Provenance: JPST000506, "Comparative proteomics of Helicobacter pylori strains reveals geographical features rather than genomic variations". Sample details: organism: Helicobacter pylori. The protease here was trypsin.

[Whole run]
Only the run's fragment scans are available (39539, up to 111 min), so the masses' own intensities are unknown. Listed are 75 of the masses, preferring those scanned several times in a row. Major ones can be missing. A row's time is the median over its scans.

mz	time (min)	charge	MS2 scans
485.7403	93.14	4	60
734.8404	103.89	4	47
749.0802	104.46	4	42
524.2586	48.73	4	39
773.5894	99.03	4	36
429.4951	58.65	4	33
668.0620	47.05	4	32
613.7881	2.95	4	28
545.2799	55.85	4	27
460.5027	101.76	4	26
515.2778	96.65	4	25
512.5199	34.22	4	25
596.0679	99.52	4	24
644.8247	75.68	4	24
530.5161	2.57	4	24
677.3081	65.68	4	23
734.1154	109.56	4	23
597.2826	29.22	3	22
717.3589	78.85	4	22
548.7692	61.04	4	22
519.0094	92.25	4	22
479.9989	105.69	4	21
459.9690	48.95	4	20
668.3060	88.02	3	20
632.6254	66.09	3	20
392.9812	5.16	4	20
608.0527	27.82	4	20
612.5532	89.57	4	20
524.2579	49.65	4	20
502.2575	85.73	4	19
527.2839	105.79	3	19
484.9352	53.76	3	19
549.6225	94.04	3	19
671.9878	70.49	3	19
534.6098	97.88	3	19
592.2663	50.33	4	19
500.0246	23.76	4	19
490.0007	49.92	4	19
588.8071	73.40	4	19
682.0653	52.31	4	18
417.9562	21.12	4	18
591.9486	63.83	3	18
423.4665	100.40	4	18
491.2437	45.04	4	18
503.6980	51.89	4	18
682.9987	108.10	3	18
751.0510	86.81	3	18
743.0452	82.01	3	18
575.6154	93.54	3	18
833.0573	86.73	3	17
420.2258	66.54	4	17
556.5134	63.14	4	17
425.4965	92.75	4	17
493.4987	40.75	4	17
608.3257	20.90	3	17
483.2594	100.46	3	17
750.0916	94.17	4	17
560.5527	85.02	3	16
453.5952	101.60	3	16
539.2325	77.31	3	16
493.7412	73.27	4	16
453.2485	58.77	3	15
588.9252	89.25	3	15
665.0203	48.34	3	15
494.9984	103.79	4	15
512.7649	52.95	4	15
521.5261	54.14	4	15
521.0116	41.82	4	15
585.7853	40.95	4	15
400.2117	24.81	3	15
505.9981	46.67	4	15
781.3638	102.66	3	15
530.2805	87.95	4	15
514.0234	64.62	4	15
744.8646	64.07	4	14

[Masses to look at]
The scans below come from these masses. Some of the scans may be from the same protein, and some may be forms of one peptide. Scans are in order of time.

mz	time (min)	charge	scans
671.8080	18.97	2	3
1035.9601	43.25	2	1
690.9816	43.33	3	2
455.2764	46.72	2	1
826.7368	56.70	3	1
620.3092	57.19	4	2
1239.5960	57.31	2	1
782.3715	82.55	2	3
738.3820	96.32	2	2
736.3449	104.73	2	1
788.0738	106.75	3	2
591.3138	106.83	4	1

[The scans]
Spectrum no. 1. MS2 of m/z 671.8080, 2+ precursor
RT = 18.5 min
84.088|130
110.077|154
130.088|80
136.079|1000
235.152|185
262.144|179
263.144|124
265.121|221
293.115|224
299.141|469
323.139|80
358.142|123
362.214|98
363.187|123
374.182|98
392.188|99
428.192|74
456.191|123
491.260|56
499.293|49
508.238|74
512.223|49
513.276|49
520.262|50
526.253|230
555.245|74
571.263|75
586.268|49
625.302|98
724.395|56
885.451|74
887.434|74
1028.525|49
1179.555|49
Sequence: YYEYVVYTDK
Conf.: 0.98
From: MCE family protein (F7218_03135, A0A7K1P076)
Labelled peaks: 262.144: y2 +DK, 363.187: y3 +T, 526.253: y4 +Y, 625.302: y5 +V, 724.395: y6 +V, 887.434: y7 +Y, 1179.555: y9 +YE, 456.191: b3 +YYE, 130.088: y1-NH3, 508.238: y4-H2O, 136.079: a1, 299.141: a2, 428.192: a3, 263.144: int YV, 265.121: int YT, 293.115: int YE, 362.214: int YVV, 392.188: int EYV, 555.245: int YEYV

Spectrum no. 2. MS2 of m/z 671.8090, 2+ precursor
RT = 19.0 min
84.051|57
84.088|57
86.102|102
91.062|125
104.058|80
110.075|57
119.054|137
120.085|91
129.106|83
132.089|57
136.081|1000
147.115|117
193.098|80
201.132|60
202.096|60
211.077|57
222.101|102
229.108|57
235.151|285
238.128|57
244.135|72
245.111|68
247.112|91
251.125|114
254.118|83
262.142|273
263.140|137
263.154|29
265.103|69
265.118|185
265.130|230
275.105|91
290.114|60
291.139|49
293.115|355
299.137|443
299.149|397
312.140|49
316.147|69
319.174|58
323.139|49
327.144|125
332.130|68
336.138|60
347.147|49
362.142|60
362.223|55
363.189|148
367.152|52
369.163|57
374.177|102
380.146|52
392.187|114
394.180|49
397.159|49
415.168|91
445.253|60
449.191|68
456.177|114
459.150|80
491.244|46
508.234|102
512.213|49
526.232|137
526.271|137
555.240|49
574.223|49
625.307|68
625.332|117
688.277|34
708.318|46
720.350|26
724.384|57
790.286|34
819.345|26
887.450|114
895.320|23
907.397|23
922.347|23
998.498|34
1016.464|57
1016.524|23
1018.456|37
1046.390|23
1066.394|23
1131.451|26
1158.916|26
Same precursor as scan 1. Shared peaks include scan 1's y2, y3, y5, y6 and y7.
Sequence: YYEYVVYTDK
Conf.: 0.99
From: MCE family protein (F7218_03135, A0A7K1P076)
Labelled peaks: 147.115: y1 +K, 262.142: y2 +D, 363.189: y3 +T, 526.232: y4 +Y, 625.307: y5 +V, 724.384: y6 +V, 887.450: y7 +Y, 1016.464: y8 +E, 327.144: b2 +YY, 456.177: b3 +E, 129.106: y1-H2O, 244.135: y2-H2O, 245.111: y2-NH3, 508.234: y4-H2O, 998.498: y8-H2O, 136.081: a1, 299.137: a2, 374.177: int EYV-H2O, 380.146: int YTD, 392.187: int EYV, 491.244: int EYVV, 555.240: int YEYV

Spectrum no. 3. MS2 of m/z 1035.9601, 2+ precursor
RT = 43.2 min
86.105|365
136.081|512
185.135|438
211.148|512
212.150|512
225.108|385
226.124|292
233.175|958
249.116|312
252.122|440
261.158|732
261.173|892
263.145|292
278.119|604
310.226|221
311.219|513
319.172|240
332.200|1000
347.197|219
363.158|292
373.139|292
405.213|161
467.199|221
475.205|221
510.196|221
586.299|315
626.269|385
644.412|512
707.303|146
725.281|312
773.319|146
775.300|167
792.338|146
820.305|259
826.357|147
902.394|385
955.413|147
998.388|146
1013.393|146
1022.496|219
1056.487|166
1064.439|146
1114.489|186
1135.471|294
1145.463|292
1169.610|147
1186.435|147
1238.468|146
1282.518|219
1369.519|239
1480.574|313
Sequence: FLALEQSHNEEFYGSGDK
Conf.: 0.99
From: MCE family protein (F7218_03135, A0A7K1P076)
Labelled peaks: 319.172: y3 +GDK, 626.269: y6 +YGS, 773.319: y7 +F, 902.394: y8 +E, 1145.463: y10 +NE, 1282.518: y11 +H, 1369.519: y12 +S, 261.158: b2 +FL, 332.200: b3 +A, 1013.393: y9-H2O, 1480.574: y13-NH3, 1022.496: b9-H2O, 467.199: int QSHN, 510.196: int HNEE

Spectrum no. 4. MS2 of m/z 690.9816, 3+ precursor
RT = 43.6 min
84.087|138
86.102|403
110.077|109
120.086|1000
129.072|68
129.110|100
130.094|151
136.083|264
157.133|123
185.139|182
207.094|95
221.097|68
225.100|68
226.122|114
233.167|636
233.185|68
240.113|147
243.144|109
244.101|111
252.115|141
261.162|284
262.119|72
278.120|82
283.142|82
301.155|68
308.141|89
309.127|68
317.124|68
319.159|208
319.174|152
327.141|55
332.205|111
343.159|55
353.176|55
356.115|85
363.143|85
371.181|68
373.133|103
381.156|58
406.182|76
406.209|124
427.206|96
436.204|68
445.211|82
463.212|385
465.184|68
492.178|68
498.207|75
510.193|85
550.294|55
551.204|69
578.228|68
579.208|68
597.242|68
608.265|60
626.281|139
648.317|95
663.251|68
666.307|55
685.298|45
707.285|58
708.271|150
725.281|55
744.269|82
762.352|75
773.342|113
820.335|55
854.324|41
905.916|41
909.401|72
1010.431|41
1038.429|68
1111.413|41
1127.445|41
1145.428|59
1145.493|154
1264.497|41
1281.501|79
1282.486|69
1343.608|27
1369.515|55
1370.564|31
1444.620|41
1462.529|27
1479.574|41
The same neutral mass as scan 3, in a different charge state and at about the same time. Shared peaks include that scan's b2, b3, y6 and y12.
Sequence: FLALEQSHNEEFYGSGDK
Conf.: 0.99
From: MCE family protein (F7218_03135, A0A7K1P076)
Labelled peaks: 319.159: y3 +GDK, 406.182: y4 +S, 463.212: y5 +G, 626.281: y6 +Y, 773.342: y7 +F, 1145.493: y10 +NEE, 1282.486: y11 +H, 1369.515: y12 +S, 685.298: y12++, 905.916: y16++, 261.162: b2 +FL, 332.205: b3 +A, 301.155: y3-H2O, 445.211: y5-H2O, 608.265: y6-H2O, 1127.445: y10-H2O, 1264.497: y11-H2O, 1479.574: y13-H2O, 243.144: b2-H2O, 233.167: a2, 363.143: int HNE-H2O, 373.133: int NEE, 381.156: int HNE, 510.193: int HNEE

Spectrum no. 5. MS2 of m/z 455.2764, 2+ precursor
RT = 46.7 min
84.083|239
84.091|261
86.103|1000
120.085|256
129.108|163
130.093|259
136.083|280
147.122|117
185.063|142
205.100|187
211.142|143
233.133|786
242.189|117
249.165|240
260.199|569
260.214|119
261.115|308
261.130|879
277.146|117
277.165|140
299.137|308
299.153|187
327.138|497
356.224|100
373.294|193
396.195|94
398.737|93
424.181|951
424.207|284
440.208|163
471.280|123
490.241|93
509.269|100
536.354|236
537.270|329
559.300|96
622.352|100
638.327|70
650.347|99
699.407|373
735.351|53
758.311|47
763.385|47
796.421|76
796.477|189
Sequence: IPYYILK
Conf.: 0.99
From: Chorismate dehydratase (mqnA, A0A1Q9J9N7)
Labelled peaks: 260.199: y2 +LK, 373.294: y3 +I, 536.354: y4 +Y, 699.407: y5 +Y, 796.477: y6 +P, 398.737: y6++, 211.142: b2 +IP, 537.270: b4 +YY, 650.347: b5 +I, 242.189: y2-H2O, 84.083: imm. K-NH3

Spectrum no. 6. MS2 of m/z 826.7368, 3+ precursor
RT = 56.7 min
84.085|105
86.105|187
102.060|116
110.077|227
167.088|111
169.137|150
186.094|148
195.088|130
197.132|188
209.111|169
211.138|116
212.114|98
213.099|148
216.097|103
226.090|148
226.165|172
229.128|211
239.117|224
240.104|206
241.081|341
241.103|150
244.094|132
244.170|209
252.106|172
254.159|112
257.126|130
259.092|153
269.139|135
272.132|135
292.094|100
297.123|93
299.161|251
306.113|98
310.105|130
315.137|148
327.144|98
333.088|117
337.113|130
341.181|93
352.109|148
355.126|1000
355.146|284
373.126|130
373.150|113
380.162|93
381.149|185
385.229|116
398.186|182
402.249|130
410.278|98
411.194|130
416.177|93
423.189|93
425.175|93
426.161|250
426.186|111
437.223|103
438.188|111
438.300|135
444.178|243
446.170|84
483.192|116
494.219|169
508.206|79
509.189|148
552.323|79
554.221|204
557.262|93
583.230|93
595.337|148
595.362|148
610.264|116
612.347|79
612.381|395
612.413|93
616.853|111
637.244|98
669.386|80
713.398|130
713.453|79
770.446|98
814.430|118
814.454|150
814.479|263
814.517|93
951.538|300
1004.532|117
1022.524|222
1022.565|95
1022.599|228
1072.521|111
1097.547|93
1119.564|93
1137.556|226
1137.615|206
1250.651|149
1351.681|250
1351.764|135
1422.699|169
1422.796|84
Sequence: EENAIQQENATIDAHTTPLINR
Conf.: 0.99
From: Lipoprotein (CV728_03670, A0A1A9H494)
Labelled peaks: 402.249: y3 +INR, 612.381: y5 +PL, 713.453: y6 +T, 814.479: y7 +T, 951.538: y8 +H, 1022.565: y9 +A, 1137.615: y10 +D, 1250.651: y11 +I, 1351.764: y12 +T, 1422.796: y13 +A, 259.092: b2 +EE, 373.126: b3 +N, 444.178: b4 +A, 557.262: b5 +I, 272.132: y2-NH3, 385.229: y3-NH3, 595.362: y5-NH3, 1004.532: y9-H2O, 1119.564: y10-H2O, 616.853: y11-H2O++, 241.081: b2-H2O, 355.126: b3-H2O, 426.161: b4-H2O, 416.177: a4, 297.123: int ENA-H2O, 315.137: int ENA, 411.194: int AHTT, 425.175: int DAHT

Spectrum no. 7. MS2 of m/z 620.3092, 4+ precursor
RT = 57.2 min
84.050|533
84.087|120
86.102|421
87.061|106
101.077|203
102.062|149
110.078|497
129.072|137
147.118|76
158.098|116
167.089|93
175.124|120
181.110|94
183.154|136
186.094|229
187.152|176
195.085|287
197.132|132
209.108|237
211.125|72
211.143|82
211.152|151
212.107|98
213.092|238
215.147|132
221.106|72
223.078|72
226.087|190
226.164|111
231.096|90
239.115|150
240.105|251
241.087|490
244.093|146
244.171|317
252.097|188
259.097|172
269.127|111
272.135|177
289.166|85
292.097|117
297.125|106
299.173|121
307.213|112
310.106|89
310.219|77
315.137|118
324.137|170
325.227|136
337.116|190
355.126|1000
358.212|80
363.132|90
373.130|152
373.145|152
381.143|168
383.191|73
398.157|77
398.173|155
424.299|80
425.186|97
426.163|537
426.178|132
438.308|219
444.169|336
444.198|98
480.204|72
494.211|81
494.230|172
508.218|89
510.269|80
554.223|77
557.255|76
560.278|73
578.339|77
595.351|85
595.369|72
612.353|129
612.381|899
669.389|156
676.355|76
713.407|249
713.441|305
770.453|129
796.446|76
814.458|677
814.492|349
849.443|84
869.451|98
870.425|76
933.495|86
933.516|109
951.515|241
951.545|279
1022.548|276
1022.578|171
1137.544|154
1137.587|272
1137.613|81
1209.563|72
Same neutral mass as scan 6, at another charge. Shared peaks include scan 6's b4, b5, y5, y6, y7, y8, y9 and y10.
Sequence: EENAIQQENATIDAHTTPLINR
Conf.: 0.99
From: Lipoprotein (CV728_03670, A0A1A9H494)
Labelled peaks: 175.124: y1 +R, 289.166: y2 +N, 612.381: y5 +PLI, 713.441: y6 +T, 814.492: y7 +T, 951.545: y8 +H, 1022.578: y9 +A, 1137.613: y10 +D, 676.355: y12++ +TI, 259.097: b2 +EE, 373.130: b3 +N, 444.169: b4 +A, 557.255: b5 +I, 158.098: y1-NH3, 272.135: y2-NH3, 595.351: y5-NH3, 796.446: y7-H2O, 933.516: y8-H2O, 560.278: y10-H2O++, 241.087: b2-H2O, 355.126: b3-H2O, 426.163: b4-H2O, 231.096: a2, 297.125: int ENA-H2O, 299.173: int NAI, 315.137: int ENA, 324.137: int DAH, 425.186: int DAHT
Probably mixed in: KPVIVC[+57.0215]GDLNVAHNEIDLENPK [z=4] - 244.171: y2, 325.227: b3, 358.212: y3, 438.308: b4, 869.451: b8

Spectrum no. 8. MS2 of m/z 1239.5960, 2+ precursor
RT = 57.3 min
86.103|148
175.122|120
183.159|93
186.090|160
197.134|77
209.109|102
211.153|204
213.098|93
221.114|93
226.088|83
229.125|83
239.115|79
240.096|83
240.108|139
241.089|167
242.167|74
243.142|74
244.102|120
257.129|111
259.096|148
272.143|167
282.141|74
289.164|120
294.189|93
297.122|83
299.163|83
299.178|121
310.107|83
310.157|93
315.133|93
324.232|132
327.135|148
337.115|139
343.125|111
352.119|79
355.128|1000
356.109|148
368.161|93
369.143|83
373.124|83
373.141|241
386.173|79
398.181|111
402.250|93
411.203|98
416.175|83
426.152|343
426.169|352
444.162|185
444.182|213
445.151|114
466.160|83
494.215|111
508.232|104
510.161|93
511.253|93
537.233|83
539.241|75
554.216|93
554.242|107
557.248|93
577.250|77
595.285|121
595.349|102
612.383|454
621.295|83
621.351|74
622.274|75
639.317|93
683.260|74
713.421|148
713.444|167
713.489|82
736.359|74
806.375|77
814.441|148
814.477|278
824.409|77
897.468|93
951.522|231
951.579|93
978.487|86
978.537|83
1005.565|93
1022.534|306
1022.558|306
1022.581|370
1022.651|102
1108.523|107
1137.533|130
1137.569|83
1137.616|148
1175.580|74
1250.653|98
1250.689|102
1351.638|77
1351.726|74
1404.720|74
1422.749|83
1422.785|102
The same neutral mass as scan 6, at another charge. Shared peaks include that scan's b5, y3, y5, y7, y8, y9, y10 and y13.
Sequence: EENAIQQENATIDAHTTPLINR
Conf.: 0.99
From: Lipoprotein (CV728_03670, A0A1A9H494)
Labelled peaks: 175.122: y1 +R, 289.164: y2 +N, 402.250: y3 +I, 612.383: y5 +PL, 713.421: y6 +T, 814.477: y7 +T, 951.522: y8 +H, 1022.581: y9 +A, 1137.616: y10 +D, 1250.689: y11 +I, 1351.726: y12 +T, 1422.785: y13 +A, 897.468: y16++ +QEN, 259.096: b2 +EE, 373.141: b3 +N, 444.182: b4 +A, 557.248: b5 +I, 272.143: y2-NH3, 595.349: y5-NH3, 1005.565: y9-NH3, 1404.720: y13-H2O, 824.409: y15-H2O++, 241.089: b2-H2O, 355.128: b3-H2O, 356.109: b3-NH3, 426.169: b4-H2O, 539.241: b5-H2O, 416.175: a4, 297.122: int ENA-H2O, 299.178: int NAI, 310.157: int AHT, 315.133: int ENA, 324.232: int PLI, 368.161: int QQE-H2O, 386.173: int QQE, 411.203: int AHTT

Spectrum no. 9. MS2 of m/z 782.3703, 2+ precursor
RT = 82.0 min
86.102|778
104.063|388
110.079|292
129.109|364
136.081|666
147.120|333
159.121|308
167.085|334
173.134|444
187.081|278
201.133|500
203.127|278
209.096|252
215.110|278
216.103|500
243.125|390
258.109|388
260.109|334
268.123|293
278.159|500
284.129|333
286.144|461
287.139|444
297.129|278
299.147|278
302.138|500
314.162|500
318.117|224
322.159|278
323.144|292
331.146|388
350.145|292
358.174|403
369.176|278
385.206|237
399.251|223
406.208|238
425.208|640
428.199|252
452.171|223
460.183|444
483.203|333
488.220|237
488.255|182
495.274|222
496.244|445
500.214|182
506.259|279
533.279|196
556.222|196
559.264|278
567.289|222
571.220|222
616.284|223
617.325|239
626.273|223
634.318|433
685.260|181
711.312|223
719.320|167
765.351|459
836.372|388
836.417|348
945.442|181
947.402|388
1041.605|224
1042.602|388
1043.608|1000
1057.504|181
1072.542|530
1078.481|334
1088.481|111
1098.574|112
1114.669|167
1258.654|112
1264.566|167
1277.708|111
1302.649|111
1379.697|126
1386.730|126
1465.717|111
Sequence: LSVDANQAMQEVMK
Conf.: 0.90
From: MCE family protein (F7218_03135, A0A7K1P076)
Labelled peaks: 278.159: y2 +MK, 506.259: y4 +EV, 634.318: y5 +Q, 765.351: y6 +M, 836.417: y7 +A, 1078.481: y9 +NQ, 1264.566: y11 +DA, 488.255: y4-H2O, 616.284: y5-H2O, 947.402: y8-NH3, 711.312: b7-NH3, 173.134: a2

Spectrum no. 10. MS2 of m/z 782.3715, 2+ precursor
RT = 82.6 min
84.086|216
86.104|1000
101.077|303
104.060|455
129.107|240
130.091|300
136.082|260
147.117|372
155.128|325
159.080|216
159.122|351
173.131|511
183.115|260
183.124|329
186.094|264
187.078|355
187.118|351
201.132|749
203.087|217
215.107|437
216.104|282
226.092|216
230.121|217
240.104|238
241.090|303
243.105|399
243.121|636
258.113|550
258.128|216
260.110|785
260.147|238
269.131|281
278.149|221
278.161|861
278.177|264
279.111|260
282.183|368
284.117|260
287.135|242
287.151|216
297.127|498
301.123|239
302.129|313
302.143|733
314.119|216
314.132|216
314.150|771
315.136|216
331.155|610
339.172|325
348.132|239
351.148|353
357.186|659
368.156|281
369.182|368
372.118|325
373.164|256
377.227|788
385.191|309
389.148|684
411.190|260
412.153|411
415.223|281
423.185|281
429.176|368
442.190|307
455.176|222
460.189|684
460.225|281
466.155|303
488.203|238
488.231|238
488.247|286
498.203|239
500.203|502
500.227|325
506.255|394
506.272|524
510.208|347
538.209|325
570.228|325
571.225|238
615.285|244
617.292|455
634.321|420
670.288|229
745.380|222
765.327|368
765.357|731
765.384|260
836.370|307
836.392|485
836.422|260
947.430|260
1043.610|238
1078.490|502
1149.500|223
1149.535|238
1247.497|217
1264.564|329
The same precursor as scan 9. Shared peaks include scan 9's y4, y5, y6, y9 and y11.
Sequence: LSVDANQAMQEVMK
Conf.: 0.99
From: MCE family protein (F7218_03135, A0A7K1P076)
Labelled peaks: 147.117: y1 +K, 278.149: y2 +M, 377.227: y3 +V, 506.272: y4 +E, 634.321: y5 +Q, 765.357: y6 +M, 836.392: y7 +A, 1078.490: y9 +NQ, 1149.535: y10 +A, 1264.564: y11 +D, 415.223: b4, 130.091: y1-NH3, 260.147: y2-H2O, 488.247: y4-H2O, 617.292: y5-NH3, 947.430: y8-NH3, 1247.497: y11-NH3, 183.115: b2-H2O, 282.183: b3-H2O, 173.131: a2, 302.129: int SVD, 314.150: int ANQ, 389.148: int MQE, 429.176: int DANQ, 460.189: int AMQE

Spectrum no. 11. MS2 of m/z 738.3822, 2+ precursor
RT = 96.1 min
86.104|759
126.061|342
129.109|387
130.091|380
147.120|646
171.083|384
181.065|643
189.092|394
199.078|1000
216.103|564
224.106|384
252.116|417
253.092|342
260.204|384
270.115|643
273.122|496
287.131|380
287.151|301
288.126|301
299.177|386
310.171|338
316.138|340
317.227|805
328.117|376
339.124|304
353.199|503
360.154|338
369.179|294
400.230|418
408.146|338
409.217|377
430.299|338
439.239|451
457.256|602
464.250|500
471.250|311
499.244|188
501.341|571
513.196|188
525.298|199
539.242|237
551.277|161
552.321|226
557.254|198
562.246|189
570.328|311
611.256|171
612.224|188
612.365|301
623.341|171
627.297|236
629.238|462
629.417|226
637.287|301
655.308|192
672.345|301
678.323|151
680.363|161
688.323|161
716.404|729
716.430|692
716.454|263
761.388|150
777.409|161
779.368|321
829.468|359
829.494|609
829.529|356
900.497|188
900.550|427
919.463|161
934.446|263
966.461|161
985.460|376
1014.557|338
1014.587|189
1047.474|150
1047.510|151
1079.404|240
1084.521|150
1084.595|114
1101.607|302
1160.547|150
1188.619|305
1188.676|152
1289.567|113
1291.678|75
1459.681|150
Sequence: ESASSNALSQALGLK
Conf.: 0.99
From: Chorismate dehydratase (mqnA, A0A1Q9J9N7)
Labelled peaks: 260.204: y2 +LK, 317.227: y3 +G, 430.299: y4 +L, 501.341: y5 +A, 629.417: y6 +Q, 716.430: y7 +S, 829.529: y8 +L, 900.550: y9 +A, 1014.587: y10 +N, 1101.607: y11 +S, 1188.676: y12 +S, 288.126: b3 +ESA, 130.091: y1-NH3, 612.365: y6-NH3, 1084.595: y11-NH3, 199.078: b2-H2O, 270.115: b3-H2O, 629.238: b7-H2O, 189.092: a2, 273.122: int SNA, 299.177: int NAL, 360.154: int ASSN

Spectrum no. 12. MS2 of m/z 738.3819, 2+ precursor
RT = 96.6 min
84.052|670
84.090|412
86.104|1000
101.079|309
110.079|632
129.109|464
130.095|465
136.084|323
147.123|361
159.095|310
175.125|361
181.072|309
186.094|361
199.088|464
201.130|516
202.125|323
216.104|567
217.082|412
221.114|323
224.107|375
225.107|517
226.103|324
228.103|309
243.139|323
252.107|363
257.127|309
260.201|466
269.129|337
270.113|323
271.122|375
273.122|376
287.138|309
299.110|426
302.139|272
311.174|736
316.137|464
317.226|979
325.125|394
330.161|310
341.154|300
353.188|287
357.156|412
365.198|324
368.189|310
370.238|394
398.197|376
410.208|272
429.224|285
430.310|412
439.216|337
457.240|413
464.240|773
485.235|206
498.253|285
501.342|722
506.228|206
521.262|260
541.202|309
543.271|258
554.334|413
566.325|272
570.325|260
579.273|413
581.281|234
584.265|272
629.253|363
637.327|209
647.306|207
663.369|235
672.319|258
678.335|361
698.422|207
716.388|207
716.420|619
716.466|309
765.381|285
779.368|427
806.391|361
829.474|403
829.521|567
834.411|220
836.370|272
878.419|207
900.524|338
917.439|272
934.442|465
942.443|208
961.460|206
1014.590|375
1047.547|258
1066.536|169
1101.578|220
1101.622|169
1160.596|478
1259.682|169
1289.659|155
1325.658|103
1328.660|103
Same precursor as scan 11. Recurring here: that scan's y2, y3, y4, y5, y7, y8, y10 and y11.
Sequence: ESASSNALSQALGLK
Conf.: 0.99
From: Chorismate dehydratase (mqnA, A0A1Q9J9N7)
Labelled peaks: 260.201: y2 +LK, 317.226: y3 +G, 430.310: y4 +L, 501.342: y5 +A, 716.420: y7 +SQ, 829.521: y8 +L, 900.524: y9 +A, 1014.590: y10 +N, 1101.622: y11 +S, 1259.682: y13 +AS, 217.082: b2 +ES, 698.422: y7-H2O, 270.113: b3-H2O, 629.253: b7-H2O
Probably mixed in: WELLQQVDTSTR [z=2] - 464.240: y4, 579.273: y5, 678.335: y6, 806.391: y7, 1047.547: y9, 1289.659: y11

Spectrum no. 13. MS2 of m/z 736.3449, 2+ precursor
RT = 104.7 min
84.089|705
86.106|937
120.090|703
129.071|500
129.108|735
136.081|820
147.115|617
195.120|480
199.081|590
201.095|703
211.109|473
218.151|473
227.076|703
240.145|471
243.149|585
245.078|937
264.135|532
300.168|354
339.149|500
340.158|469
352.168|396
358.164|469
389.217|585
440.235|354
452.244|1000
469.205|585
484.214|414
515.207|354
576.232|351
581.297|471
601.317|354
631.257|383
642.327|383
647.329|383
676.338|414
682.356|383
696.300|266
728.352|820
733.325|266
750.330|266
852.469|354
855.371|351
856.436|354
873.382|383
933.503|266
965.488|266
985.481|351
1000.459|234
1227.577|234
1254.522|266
Sequence: EDLEEKFESFAK
Conf.: 0.99
From: DUF2018 family protein (HGK51_01260, A0ABD7CBT0)
Labelled peaks: 147.115: y1 +K, 218.151: y2 +A, 452.244: y4 +SF, 581.297: y5 +E, 728.352: y6 +F, 856.436: y7 +K, 985.481: y8 +E, 1227.577: y10 +LE, 245.078: b2 +ED, 358.164: b3 +L, 1254.522: b10, 340.158: b3-H2O, 469.205: b4-H2O, 873.382: b7-H2O

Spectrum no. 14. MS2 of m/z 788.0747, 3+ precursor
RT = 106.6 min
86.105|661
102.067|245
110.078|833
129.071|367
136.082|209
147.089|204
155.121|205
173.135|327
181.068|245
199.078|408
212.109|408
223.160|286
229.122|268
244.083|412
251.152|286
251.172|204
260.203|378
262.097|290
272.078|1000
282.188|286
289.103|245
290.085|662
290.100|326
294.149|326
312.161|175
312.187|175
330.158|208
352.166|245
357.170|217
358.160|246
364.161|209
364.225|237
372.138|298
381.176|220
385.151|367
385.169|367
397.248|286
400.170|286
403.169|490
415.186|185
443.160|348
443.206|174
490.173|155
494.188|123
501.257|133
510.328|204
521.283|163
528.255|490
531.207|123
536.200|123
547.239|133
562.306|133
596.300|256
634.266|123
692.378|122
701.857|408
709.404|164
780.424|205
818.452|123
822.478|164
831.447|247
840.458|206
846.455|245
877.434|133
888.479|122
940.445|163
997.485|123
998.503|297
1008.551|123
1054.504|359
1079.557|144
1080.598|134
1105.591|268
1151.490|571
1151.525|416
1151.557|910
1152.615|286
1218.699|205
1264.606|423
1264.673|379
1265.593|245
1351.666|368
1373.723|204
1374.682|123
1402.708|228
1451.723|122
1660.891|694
Sequence: EC[+57.0215]LVSLPGGC[+57.0215]AIGARPVDLHLK
Conf.: 0.90
From: UDP-N-acetylglucosamine 1-carboxyvinyltransferase (murA, P56189)
Labelled peaks: 260.203: y2 +LK, 397.248: y3 +H, 510.328: y4 +L, 1218.699: y11, 1660.891: y16, 290.085: b2 +EC[+57.0215], 403.169: b3 +L, 272.078: b2-H2O, 385.151: b3-H2O

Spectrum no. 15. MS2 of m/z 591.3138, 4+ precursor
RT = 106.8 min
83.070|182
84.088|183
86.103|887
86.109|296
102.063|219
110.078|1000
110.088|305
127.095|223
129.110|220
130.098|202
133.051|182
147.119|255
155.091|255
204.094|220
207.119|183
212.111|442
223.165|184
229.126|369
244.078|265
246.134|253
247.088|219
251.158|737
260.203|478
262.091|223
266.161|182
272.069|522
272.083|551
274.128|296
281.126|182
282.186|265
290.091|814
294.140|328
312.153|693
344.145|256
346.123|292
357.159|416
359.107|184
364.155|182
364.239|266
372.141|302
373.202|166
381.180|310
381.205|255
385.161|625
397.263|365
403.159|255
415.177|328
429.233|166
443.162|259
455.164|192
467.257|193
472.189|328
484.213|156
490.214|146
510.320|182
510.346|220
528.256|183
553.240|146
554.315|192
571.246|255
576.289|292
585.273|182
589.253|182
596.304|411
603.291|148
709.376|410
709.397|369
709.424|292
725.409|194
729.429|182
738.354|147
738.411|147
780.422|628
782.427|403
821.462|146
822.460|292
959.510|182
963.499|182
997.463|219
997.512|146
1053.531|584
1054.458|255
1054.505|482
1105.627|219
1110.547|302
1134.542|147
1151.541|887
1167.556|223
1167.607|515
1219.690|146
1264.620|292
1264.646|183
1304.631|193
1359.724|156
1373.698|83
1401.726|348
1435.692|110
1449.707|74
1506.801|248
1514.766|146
The same neutral mass as scan 14, in a different charge state and at about the same time. The peaks in common include that scan's b2, b3 and y2.
Sequence: EC[+57.0215]LVSLPGGC[+57.0215]AIGARPVDLHLK
Conf.: 0.99
From: UDP-N-acetylglucosamine 1-carboxyvinyltransferase (murA, P56189)
Labelled peaks: 147.119: y1 +K, 260.203: y2 +L, 397.263: y3 +H, 510.346: y4 +L, 821.462: y7 +PVD, 1105.627: y10 +GAR, 725.409: y13++ +C[+57.0215]AI, 1506.801: y14 +G, 782.427: y15++ +G, 554.315: y16+++ +P, 290.091: b2 +EC[+57.0215], 403.159: b3 +L, 589.253: b5 +VS, 822.460: y16-NH3++, 272.069: b2-H2O, 385.161: b3-H2O, 484.213: b4-H2O, 571.246: b5-H2O, 262.091: a2

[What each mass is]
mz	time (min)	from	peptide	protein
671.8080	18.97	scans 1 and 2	YYEYVVYTDK	MCE family protein (A0A7K1P076)
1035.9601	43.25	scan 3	FLALEQSHNEEFYGSGDK	MCE family protein (A0A7K1P076)
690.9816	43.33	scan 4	FLALEQSHNEEFYGSGDK	MCE family protein (A0A7K1P076)
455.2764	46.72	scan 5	IPYYILK	mqnA
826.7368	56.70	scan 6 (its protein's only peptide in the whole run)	EENAIQQENATIDAHTTPLINR	Lipoprotein (A0A1A9H494) (rests on one peptide)
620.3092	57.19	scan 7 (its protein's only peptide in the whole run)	EENAIQQENATIDAHTTPLINR	Lipoprotein (A0A1A9H494) (rests on one peptide)
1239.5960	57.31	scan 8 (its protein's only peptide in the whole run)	EENAIQQENATIDAHTTPLINR	Lipoprotein (A0A1A9H494) (rests on one peptide)
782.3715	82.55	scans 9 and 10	LSVDANQAMQEVMK	MCE family protein (A0A7K1P076)
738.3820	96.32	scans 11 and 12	ESASSNALSQALGLK	mqnA
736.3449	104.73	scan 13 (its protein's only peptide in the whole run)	EDLEEKFESFAK	DUF2018 family protein (A0ABD7CBT0) (rests on one peptide)
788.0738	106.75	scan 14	EC[+57.0215]LVSLPGGC[+57.0215]AIGARPVDLHLK	murA
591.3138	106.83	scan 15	EC[+57.0215]LVSLPGGC[+57.0215]AIGARPVDLHLK	murA

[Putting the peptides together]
- Scans 1, 2, 3, 4, 9 and 10: 3 peptides of MCE family protein (F7218_03135, A0A7K1P076). These scans cover residues 38-47, 111-128 and 143-156 of its 271 residues.
- Scans 5, 11 and 12: 2 peptides of Chorismate dehydratase (mqnA, A0A1Q9J9N7). These scans cover residues 93-107 and 171-177 of its 228 residues.